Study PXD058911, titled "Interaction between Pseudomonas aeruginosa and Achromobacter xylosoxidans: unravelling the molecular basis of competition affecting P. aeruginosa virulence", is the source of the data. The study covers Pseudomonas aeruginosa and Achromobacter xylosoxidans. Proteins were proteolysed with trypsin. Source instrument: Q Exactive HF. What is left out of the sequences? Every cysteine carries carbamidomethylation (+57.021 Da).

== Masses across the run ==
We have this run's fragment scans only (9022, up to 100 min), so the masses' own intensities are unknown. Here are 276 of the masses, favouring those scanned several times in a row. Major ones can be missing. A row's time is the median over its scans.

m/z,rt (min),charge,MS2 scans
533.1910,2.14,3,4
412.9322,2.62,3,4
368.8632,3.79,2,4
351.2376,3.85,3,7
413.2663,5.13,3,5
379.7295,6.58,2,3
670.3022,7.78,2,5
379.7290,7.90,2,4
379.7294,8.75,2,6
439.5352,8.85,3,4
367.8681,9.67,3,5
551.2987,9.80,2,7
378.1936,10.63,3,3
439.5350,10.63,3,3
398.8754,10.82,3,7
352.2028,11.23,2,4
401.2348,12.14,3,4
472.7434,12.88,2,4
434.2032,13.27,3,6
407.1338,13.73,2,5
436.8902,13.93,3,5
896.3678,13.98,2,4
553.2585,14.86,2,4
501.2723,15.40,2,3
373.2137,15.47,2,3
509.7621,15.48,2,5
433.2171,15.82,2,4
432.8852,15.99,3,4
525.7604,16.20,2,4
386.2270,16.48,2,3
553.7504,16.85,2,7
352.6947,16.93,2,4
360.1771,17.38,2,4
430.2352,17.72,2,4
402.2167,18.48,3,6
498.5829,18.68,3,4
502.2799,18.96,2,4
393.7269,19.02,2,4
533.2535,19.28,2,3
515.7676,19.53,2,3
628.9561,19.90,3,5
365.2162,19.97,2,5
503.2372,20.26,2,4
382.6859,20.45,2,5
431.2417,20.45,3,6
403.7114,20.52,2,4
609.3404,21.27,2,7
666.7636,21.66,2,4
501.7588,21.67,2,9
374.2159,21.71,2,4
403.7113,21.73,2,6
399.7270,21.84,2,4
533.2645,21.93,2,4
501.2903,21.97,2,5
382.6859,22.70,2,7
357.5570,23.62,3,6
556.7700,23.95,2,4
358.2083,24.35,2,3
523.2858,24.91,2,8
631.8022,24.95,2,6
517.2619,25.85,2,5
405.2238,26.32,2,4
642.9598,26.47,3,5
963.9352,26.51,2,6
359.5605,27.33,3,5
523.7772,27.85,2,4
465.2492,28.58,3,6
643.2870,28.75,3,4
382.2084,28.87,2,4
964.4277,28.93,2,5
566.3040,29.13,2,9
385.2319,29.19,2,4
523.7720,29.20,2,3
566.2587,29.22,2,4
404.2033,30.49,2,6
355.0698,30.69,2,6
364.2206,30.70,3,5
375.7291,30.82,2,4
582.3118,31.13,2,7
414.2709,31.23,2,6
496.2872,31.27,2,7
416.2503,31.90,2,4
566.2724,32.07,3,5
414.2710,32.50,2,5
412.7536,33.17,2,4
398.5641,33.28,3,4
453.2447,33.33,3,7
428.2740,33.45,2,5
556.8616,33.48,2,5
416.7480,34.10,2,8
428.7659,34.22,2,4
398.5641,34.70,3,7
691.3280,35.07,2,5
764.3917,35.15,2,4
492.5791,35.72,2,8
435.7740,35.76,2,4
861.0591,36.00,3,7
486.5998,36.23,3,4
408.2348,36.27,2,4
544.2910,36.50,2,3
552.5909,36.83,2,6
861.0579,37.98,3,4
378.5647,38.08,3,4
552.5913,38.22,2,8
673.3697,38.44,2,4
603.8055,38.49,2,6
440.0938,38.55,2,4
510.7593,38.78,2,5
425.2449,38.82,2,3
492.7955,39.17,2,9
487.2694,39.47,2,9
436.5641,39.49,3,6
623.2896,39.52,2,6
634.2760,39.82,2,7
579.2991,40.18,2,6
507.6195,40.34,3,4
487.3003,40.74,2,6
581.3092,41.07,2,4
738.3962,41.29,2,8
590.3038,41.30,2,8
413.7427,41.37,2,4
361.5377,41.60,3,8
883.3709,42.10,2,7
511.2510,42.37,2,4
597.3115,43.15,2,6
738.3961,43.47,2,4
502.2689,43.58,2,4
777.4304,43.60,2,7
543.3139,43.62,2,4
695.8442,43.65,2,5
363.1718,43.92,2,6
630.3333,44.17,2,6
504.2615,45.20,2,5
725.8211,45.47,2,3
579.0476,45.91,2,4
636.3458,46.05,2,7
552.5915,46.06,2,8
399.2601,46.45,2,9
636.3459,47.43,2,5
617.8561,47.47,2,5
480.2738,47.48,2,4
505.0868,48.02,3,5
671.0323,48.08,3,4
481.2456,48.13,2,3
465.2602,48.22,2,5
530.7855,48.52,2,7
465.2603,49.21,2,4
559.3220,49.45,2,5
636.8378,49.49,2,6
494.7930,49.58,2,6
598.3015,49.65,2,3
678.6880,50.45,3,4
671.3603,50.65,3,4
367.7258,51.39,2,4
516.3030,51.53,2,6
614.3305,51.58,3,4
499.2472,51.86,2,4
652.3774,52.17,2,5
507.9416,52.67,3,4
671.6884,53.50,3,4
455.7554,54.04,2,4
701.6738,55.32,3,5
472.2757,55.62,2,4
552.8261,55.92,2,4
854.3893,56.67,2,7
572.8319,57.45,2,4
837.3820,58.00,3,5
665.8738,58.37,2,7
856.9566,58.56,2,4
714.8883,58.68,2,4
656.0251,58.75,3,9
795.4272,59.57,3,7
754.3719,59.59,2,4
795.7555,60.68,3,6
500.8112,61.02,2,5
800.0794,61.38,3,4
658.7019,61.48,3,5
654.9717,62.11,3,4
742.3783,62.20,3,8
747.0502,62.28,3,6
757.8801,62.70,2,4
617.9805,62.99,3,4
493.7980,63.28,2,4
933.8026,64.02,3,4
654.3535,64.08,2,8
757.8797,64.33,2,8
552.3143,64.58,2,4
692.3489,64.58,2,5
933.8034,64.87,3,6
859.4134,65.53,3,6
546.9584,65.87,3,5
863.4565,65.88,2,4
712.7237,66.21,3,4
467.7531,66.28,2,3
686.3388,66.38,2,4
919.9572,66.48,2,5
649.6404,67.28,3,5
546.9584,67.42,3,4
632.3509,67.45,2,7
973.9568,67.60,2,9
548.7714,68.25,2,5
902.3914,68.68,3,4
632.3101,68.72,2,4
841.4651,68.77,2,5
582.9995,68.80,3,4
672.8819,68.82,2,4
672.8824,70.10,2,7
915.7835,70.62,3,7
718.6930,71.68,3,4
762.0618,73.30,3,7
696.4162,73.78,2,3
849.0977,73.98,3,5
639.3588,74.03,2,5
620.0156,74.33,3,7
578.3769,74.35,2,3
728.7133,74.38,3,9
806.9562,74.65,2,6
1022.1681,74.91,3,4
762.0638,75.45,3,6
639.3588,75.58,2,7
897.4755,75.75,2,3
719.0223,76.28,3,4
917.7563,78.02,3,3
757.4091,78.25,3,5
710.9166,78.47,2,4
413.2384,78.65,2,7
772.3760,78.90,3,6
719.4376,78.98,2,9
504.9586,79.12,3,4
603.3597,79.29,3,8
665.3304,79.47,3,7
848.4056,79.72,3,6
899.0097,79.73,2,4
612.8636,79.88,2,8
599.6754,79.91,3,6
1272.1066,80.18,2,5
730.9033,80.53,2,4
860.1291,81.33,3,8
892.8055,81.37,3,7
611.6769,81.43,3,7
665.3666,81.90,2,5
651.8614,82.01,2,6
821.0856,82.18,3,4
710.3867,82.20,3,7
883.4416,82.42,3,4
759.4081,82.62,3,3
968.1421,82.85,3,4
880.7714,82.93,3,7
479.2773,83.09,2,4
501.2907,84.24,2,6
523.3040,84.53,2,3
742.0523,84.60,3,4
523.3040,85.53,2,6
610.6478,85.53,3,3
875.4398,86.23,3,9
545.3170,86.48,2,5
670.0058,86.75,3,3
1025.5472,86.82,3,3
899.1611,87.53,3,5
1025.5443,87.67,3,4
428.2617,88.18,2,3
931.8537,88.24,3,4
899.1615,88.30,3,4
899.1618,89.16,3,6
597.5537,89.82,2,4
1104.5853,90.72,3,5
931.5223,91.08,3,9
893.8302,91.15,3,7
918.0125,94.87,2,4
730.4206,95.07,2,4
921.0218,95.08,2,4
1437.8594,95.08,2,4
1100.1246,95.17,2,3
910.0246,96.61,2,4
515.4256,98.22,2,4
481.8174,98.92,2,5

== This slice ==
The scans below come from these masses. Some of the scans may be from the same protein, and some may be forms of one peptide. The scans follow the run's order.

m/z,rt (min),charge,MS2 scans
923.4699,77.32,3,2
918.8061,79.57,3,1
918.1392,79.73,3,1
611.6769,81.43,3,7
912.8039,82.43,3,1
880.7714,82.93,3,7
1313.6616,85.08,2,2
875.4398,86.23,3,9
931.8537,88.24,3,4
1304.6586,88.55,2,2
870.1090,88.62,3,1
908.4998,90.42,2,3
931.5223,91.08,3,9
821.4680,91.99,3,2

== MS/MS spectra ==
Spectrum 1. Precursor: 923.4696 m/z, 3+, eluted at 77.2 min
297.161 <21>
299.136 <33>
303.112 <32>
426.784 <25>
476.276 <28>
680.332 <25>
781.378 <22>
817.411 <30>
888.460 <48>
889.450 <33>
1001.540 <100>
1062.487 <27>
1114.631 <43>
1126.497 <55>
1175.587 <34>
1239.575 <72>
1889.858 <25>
First choice: KAM(+15.99)LEDIAILTGGTVISEETGM(+15.99)SLEK
Certainty: 0.90
Source protein: Chaperonin GroEL (groL, A0A0D6IKY6, Alcaligenes xylosoxydans)
Fragment assignments: y4 = 476.276, y6 = 680.332, y7 = 781.378, b7 = 817.411, b8 = 888.460, b9 = 1001.540, b10 = 1114.631, y10 = 1126.497, y11-64 = 1175.587, y11 = 1239.575

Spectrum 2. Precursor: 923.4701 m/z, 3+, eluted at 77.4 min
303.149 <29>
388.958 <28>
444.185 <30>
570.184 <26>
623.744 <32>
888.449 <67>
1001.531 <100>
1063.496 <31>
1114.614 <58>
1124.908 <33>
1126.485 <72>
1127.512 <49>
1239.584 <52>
The same precursor as scan 1 and at about the same time. The peaks in common include scan 1's b8, b9, b10, y10 and y11.
First choice: KAM(+15.99)LEDIAILTGGTVISEETGM(+15.99)SLEK
Certainty: 0.60
Other contenders: something unlisted, probability 0.40
Source protein: Chaperonin GroEL (groL, A0A0D6IKY6, Alcaligenes xylosoxydans), if the peptide is right
Fragment assignments: y5-18(2+) = 303.149, b8 = 888.449, b9 = 1001.531, b10 = 1114.614, y10 = 1126.485, y11 = 1239.584

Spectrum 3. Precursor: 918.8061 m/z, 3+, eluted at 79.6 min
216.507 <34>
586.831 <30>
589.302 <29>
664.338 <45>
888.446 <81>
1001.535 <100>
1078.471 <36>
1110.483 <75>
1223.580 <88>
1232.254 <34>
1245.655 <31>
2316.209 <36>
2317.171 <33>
First choice: KAM(+15.99)LEDIAILTGGTVISEETGMSLEK selected as M+2
Certainty: 0.60
Other contenders: something unlisted, probability 0.40
Source protein: Chaperonin GroEL (groL, A0A0D6IKY6, Alcaligenes xylosoxydans), if the peptide is right
Fragment assignments: b5 = 589.302, y6 = 664.338, b8 = 888.446, b9 = 1001.535, y10 = 1110.483, y11 = 1223.580

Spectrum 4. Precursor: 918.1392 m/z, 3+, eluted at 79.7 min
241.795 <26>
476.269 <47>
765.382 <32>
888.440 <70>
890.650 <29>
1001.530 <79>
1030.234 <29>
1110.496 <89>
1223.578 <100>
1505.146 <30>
Compared with scan 1, the neutral mass is about 15.99 Da lighter. Shared peaks include that scan's b8, b9 and y4. Moved by the same mass: that scan's y7 to 765.382, y10 to 1110.496, y11 to 1223.578.
First choice: KAM(+15.99)LEDIAILTGGTVISEETGMSLEK
Certainty: 0.60
Other contenders: something unlisted, probability 0.40
Source protein: Chaperonin GroEL (groL, A0A0D6IKY6, Alcaligenes xylosoxydans), if the peptide is right
Fragment assignments: y4 = 476.269, y7 = 765.382, b8 = 888.440, b9 = 1001.530, y10 = 1110.496, y11 = 1223.578

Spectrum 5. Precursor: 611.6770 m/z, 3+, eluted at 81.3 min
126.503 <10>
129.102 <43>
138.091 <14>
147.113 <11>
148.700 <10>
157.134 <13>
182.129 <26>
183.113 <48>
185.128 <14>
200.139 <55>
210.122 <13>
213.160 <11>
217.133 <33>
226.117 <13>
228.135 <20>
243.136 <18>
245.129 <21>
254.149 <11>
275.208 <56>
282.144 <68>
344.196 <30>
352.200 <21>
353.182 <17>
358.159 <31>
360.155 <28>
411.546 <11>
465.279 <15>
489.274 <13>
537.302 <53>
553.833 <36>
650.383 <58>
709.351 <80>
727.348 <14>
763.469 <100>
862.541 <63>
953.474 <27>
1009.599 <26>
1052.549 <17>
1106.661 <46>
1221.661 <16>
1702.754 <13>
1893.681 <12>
First choice: QVAALEDPFVLIFDKK
Certainty: 0.99
Source protein: Chaperonin GroEL (groL, A0A0D6IKY6, Alcaligenes xylosoxydans)
Fragment assignments: y1-18 = 129.102, y1 = 147.113, internal-AL-28 = 157.134, internal-AL = 185.128, a2 = 200.139, b2-18 = 210.122, internal-VL = 213.160, internal-PF-28 = 217.133, b2 = 228.135, internal-LE = 243.136, internal-PF = 245.129, y2 = 275.208, b3-17 = 282.144, internal-PFV = 344.196, b4-18 = 352.200, b4-17 = 353.182, internal-LED = 358.159, internal-DPF = 360.155, b5-18 = 465.279, y4 = 537.302, y9(2+) = 553.833, y5 = 650.383, b7-18 = 709.351, y6 = 763.469, y7 = 862.541, b9-18 = 953.474, y8 = 1009.599, b10-18 = 1052.549, y9 = 1106.661

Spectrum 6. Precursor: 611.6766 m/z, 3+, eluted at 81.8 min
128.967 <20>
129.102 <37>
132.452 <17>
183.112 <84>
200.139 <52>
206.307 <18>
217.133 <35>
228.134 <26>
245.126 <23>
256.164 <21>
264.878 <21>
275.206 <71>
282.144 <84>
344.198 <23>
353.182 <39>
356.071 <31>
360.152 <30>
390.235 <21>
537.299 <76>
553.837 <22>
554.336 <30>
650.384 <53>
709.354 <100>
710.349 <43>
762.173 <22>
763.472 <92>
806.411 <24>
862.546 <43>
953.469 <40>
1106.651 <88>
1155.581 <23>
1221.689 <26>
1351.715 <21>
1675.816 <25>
The same precursor as scan 5. Recurring here: that scan's b2, y2, y4, y5, y6, y7, y9 and y9(2+).
First choice: QVAALEDPFVLIFDKK
Certainty: 0.99
Source protein: Chaperonin GroEL (groL, A0A0D6IKY6, Alcaligenes xylosoxydans)
Fragment assignments: y1-18 = 129.102, a2 = 200.139, internal-PF-28 = 217.133, b2 = 228.134, internal-PF = 245.126, internal-AAL = 256.164, y2 = 275.206, b3-17 = 282.144, internal-PFV = 344.198, b4-17 = 353.182, internal-DPF = 360.152, y3 = 390.235, y4 = 537.299, y9(2+) = 553.837, y9(2+)+i = 554.336, y5 = 650.384, b7-18 = 709.354, b7-17 = 710.349, y6 = 763.472, b8-18 = 806.411, y7 = 862.546, b9-18 = 953.469, y9 = 1106.651, y10 = 1221.689

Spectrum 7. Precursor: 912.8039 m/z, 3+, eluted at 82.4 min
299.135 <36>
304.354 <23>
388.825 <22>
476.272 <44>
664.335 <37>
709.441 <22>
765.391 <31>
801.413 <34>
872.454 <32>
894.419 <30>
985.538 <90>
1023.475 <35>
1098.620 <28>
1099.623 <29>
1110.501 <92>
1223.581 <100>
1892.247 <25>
First choice: KAMLEDIAILTGGTVISEETGMSLEK
Certainty: 0.90
Source protein: Chaperonin GroEL (groL, A0A0D6IKY6, Alcaligenes xylosoxydans)
Fragment assignments: y4 = 476.272, y6 = 664.335, y7 = 765.391, b7 = 801.413, b8 = 872.454, y8 = 894.419, b9 = 985.538, y9 = 1023.475, b10 = 1098.620, b10+i = 1099.623, y10 = 1110.501, y11 = 1223.581

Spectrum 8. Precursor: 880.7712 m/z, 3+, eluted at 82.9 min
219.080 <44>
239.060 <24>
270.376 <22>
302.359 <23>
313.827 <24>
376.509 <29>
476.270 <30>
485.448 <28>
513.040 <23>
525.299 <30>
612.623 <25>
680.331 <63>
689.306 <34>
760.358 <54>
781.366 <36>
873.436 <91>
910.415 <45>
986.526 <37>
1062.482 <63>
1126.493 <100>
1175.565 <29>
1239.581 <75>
Relative to scan 1, this peptide measures about 128.10 Da lighter. Shared peaks include that scan's y4, y6, y7, y10 and y11. Moved by the same mass: scan 1's b7 to 689.306 (b6 here), b8 to 760.358 (b7 here), b9 to 873.436 (b8 here), b10 to 986.526 (b9 here).
First choice: AM(+15.99)LEDIAILTGGTVISEETGM(+15.99)SLEK
Certainty: 0.90
Source protein: Chaperonin GroEL (groL, A0A0D6IKY6, Alcaligenes xylosoxydans)
Fragment assignments: b2 = 219.080, y4 = 476.270, y6 = 680.331, b6 = 689.306, b7 = 760.358, y7 = 781.366, b8 = 873.436, y8 = 910.415, b9 = 986.526, y10 = 1126.493, y11 = 1239.581

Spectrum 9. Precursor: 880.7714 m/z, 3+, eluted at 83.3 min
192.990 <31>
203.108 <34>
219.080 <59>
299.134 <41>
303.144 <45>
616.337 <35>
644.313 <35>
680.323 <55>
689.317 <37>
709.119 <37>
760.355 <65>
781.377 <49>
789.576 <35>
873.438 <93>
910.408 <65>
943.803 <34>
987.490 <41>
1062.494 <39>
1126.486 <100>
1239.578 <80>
The same precursor as scan 8 and at about the same time. The peaks in common include that scan's b2, b6, b7, b8, y6, y7, y10 and y11.
First choice: AM(+15.99)LEDIAILTGGTVISEETGM(+15.99)SLEK
Certainty: 0.90
Source protein: Chaperonin GroEL (groL, A0A0D6IKY6, Alcaligenes xylosoxydans)
Fragment assignments: b2 = 219.080, y6 = 680.323, b6 = 689.317, b7 = 760.355, y7 = 781.377, b8 = 873.438, y10-64 = 1062.494, y10 = 1126.486, y11 = 1239.578

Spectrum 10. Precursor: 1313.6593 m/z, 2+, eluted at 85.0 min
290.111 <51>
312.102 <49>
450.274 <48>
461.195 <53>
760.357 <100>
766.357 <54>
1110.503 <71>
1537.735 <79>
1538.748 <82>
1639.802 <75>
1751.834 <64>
First choice: AM(+15.99)LEDIAILTGGTVISEETGMSLEK selected as M+2
Certainty: 0.60
Other contenders: something unlisted, probability 0.40
Source protein: Chaperonin GroEL (groL, A0A0D6IKY6, Alcaligenes xylosoxydans), if the peptide is right
Fragment assignments: b7 = 760.357, y10 = 1110.503, y15 = 1537.735, y15+i = 1538.748

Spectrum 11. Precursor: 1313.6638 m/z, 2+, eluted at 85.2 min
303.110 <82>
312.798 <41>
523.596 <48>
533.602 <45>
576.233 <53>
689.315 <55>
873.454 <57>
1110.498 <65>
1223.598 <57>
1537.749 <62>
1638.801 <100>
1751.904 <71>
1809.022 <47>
First choice: AM(+15.99)LEDIAILTGGTVISEETGMSLEK selected as M+2
Certainty: 0.90
Source protein: Chaperonin GroEL (groL, A0A0D6IKY6, Alcaligenes xylosoxydans)
Fragment assignments: b5 = 576.233, b6 = 689.315, b8 = 873.454, y10 = 1110.498, y11 = 1223.598, y15 = 1537.749, y16 = 1638.801, y17 = 1751.904

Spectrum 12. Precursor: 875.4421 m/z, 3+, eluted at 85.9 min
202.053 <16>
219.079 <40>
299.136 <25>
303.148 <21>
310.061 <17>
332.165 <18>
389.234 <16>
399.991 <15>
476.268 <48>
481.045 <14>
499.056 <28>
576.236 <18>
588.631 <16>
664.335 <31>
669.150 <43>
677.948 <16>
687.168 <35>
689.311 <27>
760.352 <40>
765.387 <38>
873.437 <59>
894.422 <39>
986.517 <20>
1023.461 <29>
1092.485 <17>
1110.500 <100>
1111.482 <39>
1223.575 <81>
Against scan 8, this peptide measures about 15.99 Da lighter. The peaks in common include scan 8's b2, b6, b7, b8, b9 and y4. Shifted by that mass: scan 8's y6 to 664.335, y7 to 765.387, y8 to 894.422, y10 to 1110.500, y11 to 1223.575.
First choice: AM(+15.99)LEDIAILTGGTVISEETGMSLEK
Certainty: 0.99
Source protein: Chaperonin GroEL (groL, A0A0D6IKY6, Alcaligenes xylosoxydans)
Fragment assignments: b2 = 219.079, b3 = 332.165, y3 = 389.234, y4 = 476.268, b5 = 576.236, y6 = 664.335, b6 = 689.311, b7 = 760.352, y7 = 765.387, b8 = 873.437, y8 = 894.422, b9 = 986.517, y9 = 1023.461, y10-18 = 1092.485, y10 = 1110.500, y11 = 1223.575

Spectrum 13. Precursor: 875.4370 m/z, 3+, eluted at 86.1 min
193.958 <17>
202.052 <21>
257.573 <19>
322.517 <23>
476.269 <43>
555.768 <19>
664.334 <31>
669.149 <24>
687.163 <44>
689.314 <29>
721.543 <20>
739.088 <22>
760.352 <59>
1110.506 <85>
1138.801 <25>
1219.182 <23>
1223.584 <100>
The same precursor as scan 12 and at about the same time. Recurring here: that scan's b6, b7, y4, y6, y10 and y11.
First choice: AM(+15.99)LEDIAILTGGTVISEETGMSLEK
Certainty: 0.90
Source protein: Chaperonin GroEL (groL, A0A0D6IKY6, Alcaligenes xylosoxydans)
Fragment assignments: y4 = 476.269, y6 = 664.334, b6 = 689.314, b7 = 760.352, y10 = 1110.506, y11 = 1223.584

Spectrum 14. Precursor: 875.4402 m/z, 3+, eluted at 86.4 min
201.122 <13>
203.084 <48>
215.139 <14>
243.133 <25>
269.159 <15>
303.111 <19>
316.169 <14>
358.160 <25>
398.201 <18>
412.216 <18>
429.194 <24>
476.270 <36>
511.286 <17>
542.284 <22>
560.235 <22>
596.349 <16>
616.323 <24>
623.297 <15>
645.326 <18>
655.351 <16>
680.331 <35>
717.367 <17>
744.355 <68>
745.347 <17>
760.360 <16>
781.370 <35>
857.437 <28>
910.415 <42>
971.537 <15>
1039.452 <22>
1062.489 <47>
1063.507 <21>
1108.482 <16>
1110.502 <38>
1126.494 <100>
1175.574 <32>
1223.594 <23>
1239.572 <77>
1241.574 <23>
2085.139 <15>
Compared with scan 8, this peptide measures about 15.99 Da lighter. The peaks in common include that scan's y4, y6, y7, y8, y10 and y11. Shifted by that mass: that scan's b2 to 203.084, b7 to 744.355, b8 to 857.437.
First choice: AMLEDIAILTGGTVISEETGM(+15.99)SLEK
Certainty: 0.99
Source protein: Chaperonin GroEL (groL, A0A0D6IKY6, Alcaligenes xylosoxydans)
Fragment assignments: internal-TV = 201.122, b2 = 203.084, internal-LT = 215.139, internal-LE = 243.133, b3 = 316.169, internal-LED = 358.160, internal-EDIA = 429.194, y4 = 476.270, b5 = 560.235, y6-64 = 616.323, y5 = 623.297, y6 = 680.331, b7 = 744.355, y7 = 781.370, b8 = 857.437, y8 = 910.415, y9 = 1039.452, y10-64 = 1062.489, y10-18 = 1108.482, y10 = 1126.494, y11-64 = 1175.574, y11 = 1239.572

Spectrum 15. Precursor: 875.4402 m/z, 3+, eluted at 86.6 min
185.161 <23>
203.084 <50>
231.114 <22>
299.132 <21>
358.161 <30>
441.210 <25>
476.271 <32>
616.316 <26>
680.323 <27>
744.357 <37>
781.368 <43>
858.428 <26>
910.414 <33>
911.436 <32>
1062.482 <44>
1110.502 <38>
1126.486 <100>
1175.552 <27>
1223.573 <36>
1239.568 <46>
Same precursor as scan 14 and at about the same time. Recurring here: that scan's b2, b7, y4, y6, y7, y8, y10 and y11.
First choice: AMLEDIAILTGGTVISEETGM(+15.99)SLEK
Certainty: 0.90
Source protein: Chaperonin GroEL (groL, A0A0D6IKY6, Alcaligenes xylosoxydans)
Fragment assignments: b2 = 203.084, internal-LED = 358.161, y4 = 476.271, y6 = 680.323, b7 = 744.357, y7 = 781.368, y8 = 910.414, y10-64 = 1062.482, y10 = 1126.486, y11 = 1239.568

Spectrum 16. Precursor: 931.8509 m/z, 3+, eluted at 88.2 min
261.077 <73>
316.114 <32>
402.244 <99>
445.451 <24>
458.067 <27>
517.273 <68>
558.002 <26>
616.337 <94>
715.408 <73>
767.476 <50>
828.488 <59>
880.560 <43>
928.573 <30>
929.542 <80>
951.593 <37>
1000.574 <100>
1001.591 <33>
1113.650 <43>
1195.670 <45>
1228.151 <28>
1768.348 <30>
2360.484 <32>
First choice: SSRPLLIIAEDVEGEALATLVVN(+0.98)NIR
Certainty: 0.80
Other contenders: SSRPLLIIAEDVEGEALATLVVNN(+0.98)IR, probability 0.10
Source protein: Chaperonin GroEL (groL, A0A0D6IKY6, Alcaligenes xylosoxydans)
Fragment assignments (top candidate): internal-AED = 316.114, y3 = 402.244, y4 = 517.273, y5 = 616.337, y6 = 715.408, b7 = 767.476, y7 = 828.488, b8 = 880.560, y8 = 929.542, b9 = 951.593, y9 = 1000.574, y10 = 1113.650, b11 = 1195.670

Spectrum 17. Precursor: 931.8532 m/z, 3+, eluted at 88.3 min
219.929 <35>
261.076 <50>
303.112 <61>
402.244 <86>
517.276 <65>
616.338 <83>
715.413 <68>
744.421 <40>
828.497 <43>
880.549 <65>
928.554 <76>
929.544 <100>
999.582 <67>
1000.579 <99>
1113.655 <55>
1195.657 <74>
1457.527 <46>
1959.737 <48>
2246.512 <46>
First choice: SSRPLLIIAEDVEGEALATLVVN(+0.98)NIR
Certainty: 0.85
Other contenders: something unlisted, probability 0.15
Source protein: Chaperonin GroEL (groL, A0A0D6IKY6, Alcaligenes xylosoxydans)
Fragment assignments: y3 = 402.244, y4 = 517.276, y5 = 616.338, y6 = 715.413, y7 = 828.497, b8 = 880.549, y8 = 929.544, y9 = 1000.579, y10 = 1113.655, b11 = 1195.657

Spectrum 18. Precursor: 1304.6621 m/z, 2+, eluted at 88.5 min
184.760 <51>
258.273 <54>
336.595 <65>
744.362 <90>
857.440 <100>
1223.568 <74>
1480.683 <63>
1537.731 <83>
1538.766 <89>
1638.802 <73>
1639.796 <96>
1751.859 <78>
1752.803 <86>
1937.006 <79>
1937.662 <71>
Compared with scan 14, the neutral mass is about 15.99 Da lighter. Shared peaks include that scan's b7 and b8. Moved by the same mass: that scan's y11 to 1223.568.
First choice: AMLEDIAILTGGTVISEETGMSLEK
Certainty: 0.60
Other contenders: something unlisted, probability 0.40
Source protein: Chaperonin GroEL (groL, A0A0D6IKY6, Alcaligenes xylosoxydans), if the peptide is right
Fragment assignments: b7 = 744.362, b8 = 857.440, y11 = 1223.568, y14 = 1480.683, y15 = 1537.731, y16 = 1638.802, y16+i = 1639.796, y17 = 1751.859

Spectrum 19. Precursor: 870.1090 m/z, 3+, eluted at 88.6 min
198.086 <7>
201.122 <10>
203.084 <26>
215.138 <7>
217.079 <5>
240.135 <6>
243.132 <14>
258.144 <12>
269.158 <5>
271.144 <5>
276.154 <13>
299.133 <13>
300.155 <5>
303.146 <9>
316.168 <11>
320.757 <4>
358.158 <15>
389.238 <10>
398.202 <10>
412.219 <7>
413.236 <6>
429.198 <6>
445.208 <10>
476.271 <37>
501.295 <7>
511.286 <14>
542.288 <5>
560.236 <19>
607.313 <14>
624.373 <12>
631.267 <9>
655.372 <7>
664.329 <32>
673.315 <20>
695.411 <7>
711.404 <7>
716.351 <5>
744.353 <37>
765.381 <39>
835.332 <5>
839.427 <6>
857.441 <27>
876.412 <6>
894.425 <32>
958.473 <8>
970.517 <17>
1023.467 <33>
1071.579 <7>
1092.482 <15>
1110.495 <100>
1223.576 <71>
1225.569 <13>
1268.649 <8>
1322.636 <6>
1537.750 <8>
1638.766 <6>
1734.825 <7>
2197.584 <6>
Compared with scan 13, the neutral mass is about 15.98 Da lighter. The peaks in common include that scan's y4, y6, y10 and y11. Moved by the same mass: scan 13's b6 to 673.315, b7 to 744.353.
First choice: AMLEDIAILTGGTVISEETGMSLEK
Certainty: 0.99
Source protein: Chaperonin GroEL (groL, A0A0D6IKY6, Alcaligenes xylosoxydans)
Fragment assignments: internal-TV = 201.122, b2 = 203.084, internal-LT = 215.138, internal-SE = 217.079, internal-LE = 243.132, y2-18 = 258.144, y2 = 276.154, internal-DIA = 300.155, b3 = 316.168, internal-LED = 358.158, y3 = 389.238, internal-DIAI = 413.236, internal-EDIA = 429.198, b4 = 445.208, y4 = 476.271, b5 = 560.236, y5 = 607.313, y6 = 664.329, b6 = 673.315, b7 = 744.353, y7 = 765.381, b8-18 = 839.427, b8 = 857.441, y8-18 = 876.412, y8 = 894.425, b9 = 970.517, y9 = 1023.467, b10 = 1071.579, y10-18 = 1092.482, y10 = 1110.495, y11 = 1223.576, b13-18 = 1268.649, y12 = 1322.636, y15 = 1537.750, y16 = 1638.766, y17-17 = 1734.825

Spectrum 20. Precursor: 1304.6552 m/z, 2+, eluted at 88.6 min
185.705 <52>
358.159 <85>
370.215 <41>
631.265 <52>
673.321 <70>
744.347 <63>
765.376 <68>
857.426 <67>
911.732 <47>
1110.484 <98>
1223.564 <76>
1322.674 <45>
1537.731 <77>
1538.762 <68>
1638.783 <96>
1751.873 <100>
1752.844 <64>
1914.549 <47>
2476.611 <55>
Same neutral mass as scan 19, in a different charge state and at about the same time. The peaks in common include that scan's b6, b7, b8, y7, y10, y11, y15 and y16.
First choice: AMLEDIAILTGGTVISEETGMSLEK
Certainty: 0.90
Source protein: Chaperonin GroEL (groL, A0A0D6IKY6, Alcaligenes xylosoxydans)
Fragment assignments: internal-LED = 358.159, b6 = 673.321, b7 = 744.347, y7 = 765.376, b8 = 857.426, y10 = 1110.484, y11 = 1223.564, y12 = 1322.674, y15 = 1537.731, y16 = 1638.783, y17 = 1751.873

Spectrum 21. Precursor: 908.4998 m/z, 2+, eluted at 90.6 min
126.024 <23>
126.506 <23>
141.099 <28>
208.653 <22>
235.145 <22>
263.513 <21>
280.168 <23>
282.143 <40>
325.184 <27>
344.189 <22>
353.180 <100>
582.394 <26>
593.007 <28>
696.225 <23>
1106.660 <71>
First choice: (-17.03)-QVAALEDPFVLIFDKK
Certainty: 0.60
Other contenders: something unlisted, probability 0.40
Source protein: Chaperonin GroEL (groL, A0A0D6IKY6, Alcaligenes xylosoxydans), if the peptide is right
Fragment assignments: b3 = 282.143, b4 = 353.180, y9 = 1106.660

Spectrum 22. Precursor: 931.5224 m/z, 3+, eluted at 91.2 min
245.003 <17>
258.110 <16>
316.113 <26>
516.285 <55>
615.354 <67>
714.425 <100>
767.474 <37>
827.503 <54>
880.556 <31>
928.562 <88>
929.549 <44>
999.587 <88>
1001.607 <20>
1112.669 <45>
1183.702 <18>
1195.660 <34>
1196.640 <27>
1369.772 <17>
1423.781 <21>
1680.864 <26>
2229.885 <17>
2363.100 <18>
Compared with scan 17, the neutral mass is about 0.99 Da lighter. Recurring here: that scan's b8 and b11. Shifted by that mass: that scan's y4 to 516.285, y5 to 615.354, y6 to 714.425, y7 to 827.503, y8 to 928.562.
First choice: SSRPLLIIAEDVEGEALATLVVNNIR
Certainty: 0.90
Source protein: Chaperonin GroEL (groL, A0A0D6IKY6, Alcaligenes xylosoxydans)
Fragment assignments: internal-AED = 316.113, y4 = 516.285, y5 = 615.354, y6 = 714.425, b7 = 767.474, y7 = 827.503, b8 = 880.556, y8 = 928.562, y9 = 999.587, y10 = 1112.669, y11 = 1183.702, b11 = 1195.660, y13 = 1369.772, b13 = 1423.781, b16 = 1680.864

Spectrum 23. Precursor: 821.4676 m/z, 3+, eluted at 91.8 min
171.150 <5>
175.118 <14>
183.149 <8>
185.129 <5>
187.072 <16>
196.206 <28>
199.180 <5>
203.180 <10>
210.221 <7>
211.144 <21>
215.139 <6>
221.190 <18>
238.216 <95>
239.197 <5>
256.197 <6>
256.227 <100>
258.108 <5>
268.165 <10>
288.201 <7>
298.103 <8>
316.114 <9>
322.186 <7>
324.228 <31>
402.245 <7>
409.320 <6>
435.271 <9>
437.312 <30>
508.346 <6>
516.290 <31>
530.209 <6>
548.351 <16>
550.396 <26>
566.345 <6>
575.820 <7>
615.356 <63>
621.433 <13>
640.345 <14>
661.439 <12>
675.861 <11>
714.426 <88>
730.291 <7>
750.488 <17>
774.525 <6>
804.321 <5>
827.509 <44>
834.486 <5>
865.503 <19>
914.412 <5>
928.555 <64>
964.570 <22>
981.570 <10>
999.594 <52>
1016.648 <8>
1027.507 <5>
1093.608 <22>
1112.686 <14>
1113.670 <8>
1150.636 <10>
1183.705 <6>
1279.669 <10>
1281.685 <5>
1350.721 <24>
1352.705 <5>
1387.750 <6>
Against scan 22, this peptide measures about 330.16 Da lighter. Shared peaks include scan 22's y4, y5, y6, y7, y8, y9, y10 and y11. Moved by the same mass: that scan's b7 to 437.312 (b4 here), b8 to 550.396 (b5 here), b11 to 865.503 (b8 here), b13 to 1093.608 (b10 here), b16 to 1350.721 (b13 here).
First choice: PLLIIAEDVEGEALATLVVNNIR
Certainty: 0.99
Source protein: Chaperonin GroEL (groL, A0A0D6IKY6, Alcaligenes xylosoxydans)
Fragment assignments: y1 = 175.118, a2 = 183.149, internal-IA = 185.129, internal-EG = 187.072, b2 = 211.144, internal-TL = 215.139, internal-GEA = 258.108, y2 = 288.201, internal-AED-18 = 298.103, internal-AED = 316.114, b3 = 324.228, y3 = 402.245, a4 = 409.320, b4 = 437.312, y4 = 516.290, b5 = 550.396, y5 = 615.356, b6 = 621.433, y6 = 714.426, y7 = 827.509, b8 = 865.503, y8 = 928.555, b9 = 964.570, y9 = 999.594, b10 = 1093.608, y10 = 1112.686, b11 = 1150.636, y11 = 1183.705, b12 = 1279.669, b13 = 1350.721

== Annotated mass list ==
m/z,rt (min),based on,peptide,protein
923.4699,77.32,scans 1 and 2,KAM(+15.99)LEDIAILTGGTVISEETGM(+15.99)SLEK,groL
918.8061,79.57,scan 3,KAM(+15.99)LEDIAILTGGTVISEETGMSLEK selected as M+2 (uncertain),"groL, if the peptide is right"
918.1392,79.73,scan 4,KAM(+15.99)LEDIAILTGGTVISEETGMSLEK (uncertain),"groL, if the peptide is right"
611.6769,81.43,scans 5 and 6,QVAALEDPFVLIFDKK,groL
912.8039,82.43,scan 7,KAMLEDIAILTGGTVISEETGMSLEK,groL
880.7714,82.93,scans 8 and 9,AM(+15.99)LEDIAILTGGTVISEETGM(+15.99)SLEK,groL
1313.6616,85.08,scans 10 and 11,AM(+15.99)LEDIAILTGGTVISEETGMSLEK selected as M+2,groL
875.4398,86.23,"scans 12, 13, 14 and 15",AM(+15.99)LEDIAILTGGTVISEETGMSLEK,groL
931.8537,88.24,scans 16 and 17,SSRPLLIIAEDVEGEALATLVVN(+0.98)NIR,groL
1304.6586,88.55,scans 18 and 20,AMLEDIAILTGGTVISEETGMSLEK,groL
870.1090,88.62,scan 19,AMLEDIAILTGGTVISEETGMSLEK,groL
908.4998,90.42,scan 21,(-17.03)-QVAALEDPFVLIFDKK (uncertain),"groL, if the peptide is right"
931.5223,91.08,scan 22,SSRPLLIIAEDVEGEALATLVVNNIR,groL
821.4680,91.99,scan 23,PLLIIAEDVEGEALATLVVNNIR,groL

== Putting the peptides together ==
- Scans 1, 5, 6, 7, 8, 9, 11, 12, 13, 14, 15, 16, 17, 19, 20, 22 and 23: 5 peptides of Chaperonin GroEL (groL, A0A0D6IKY6, Alcaligenes xylosoxydans). These scans cover residues 211-226, 243-268 and 286-311 of its 546 residues. Scans 2, 3, 4, 10, 18 and 21 may belong here too.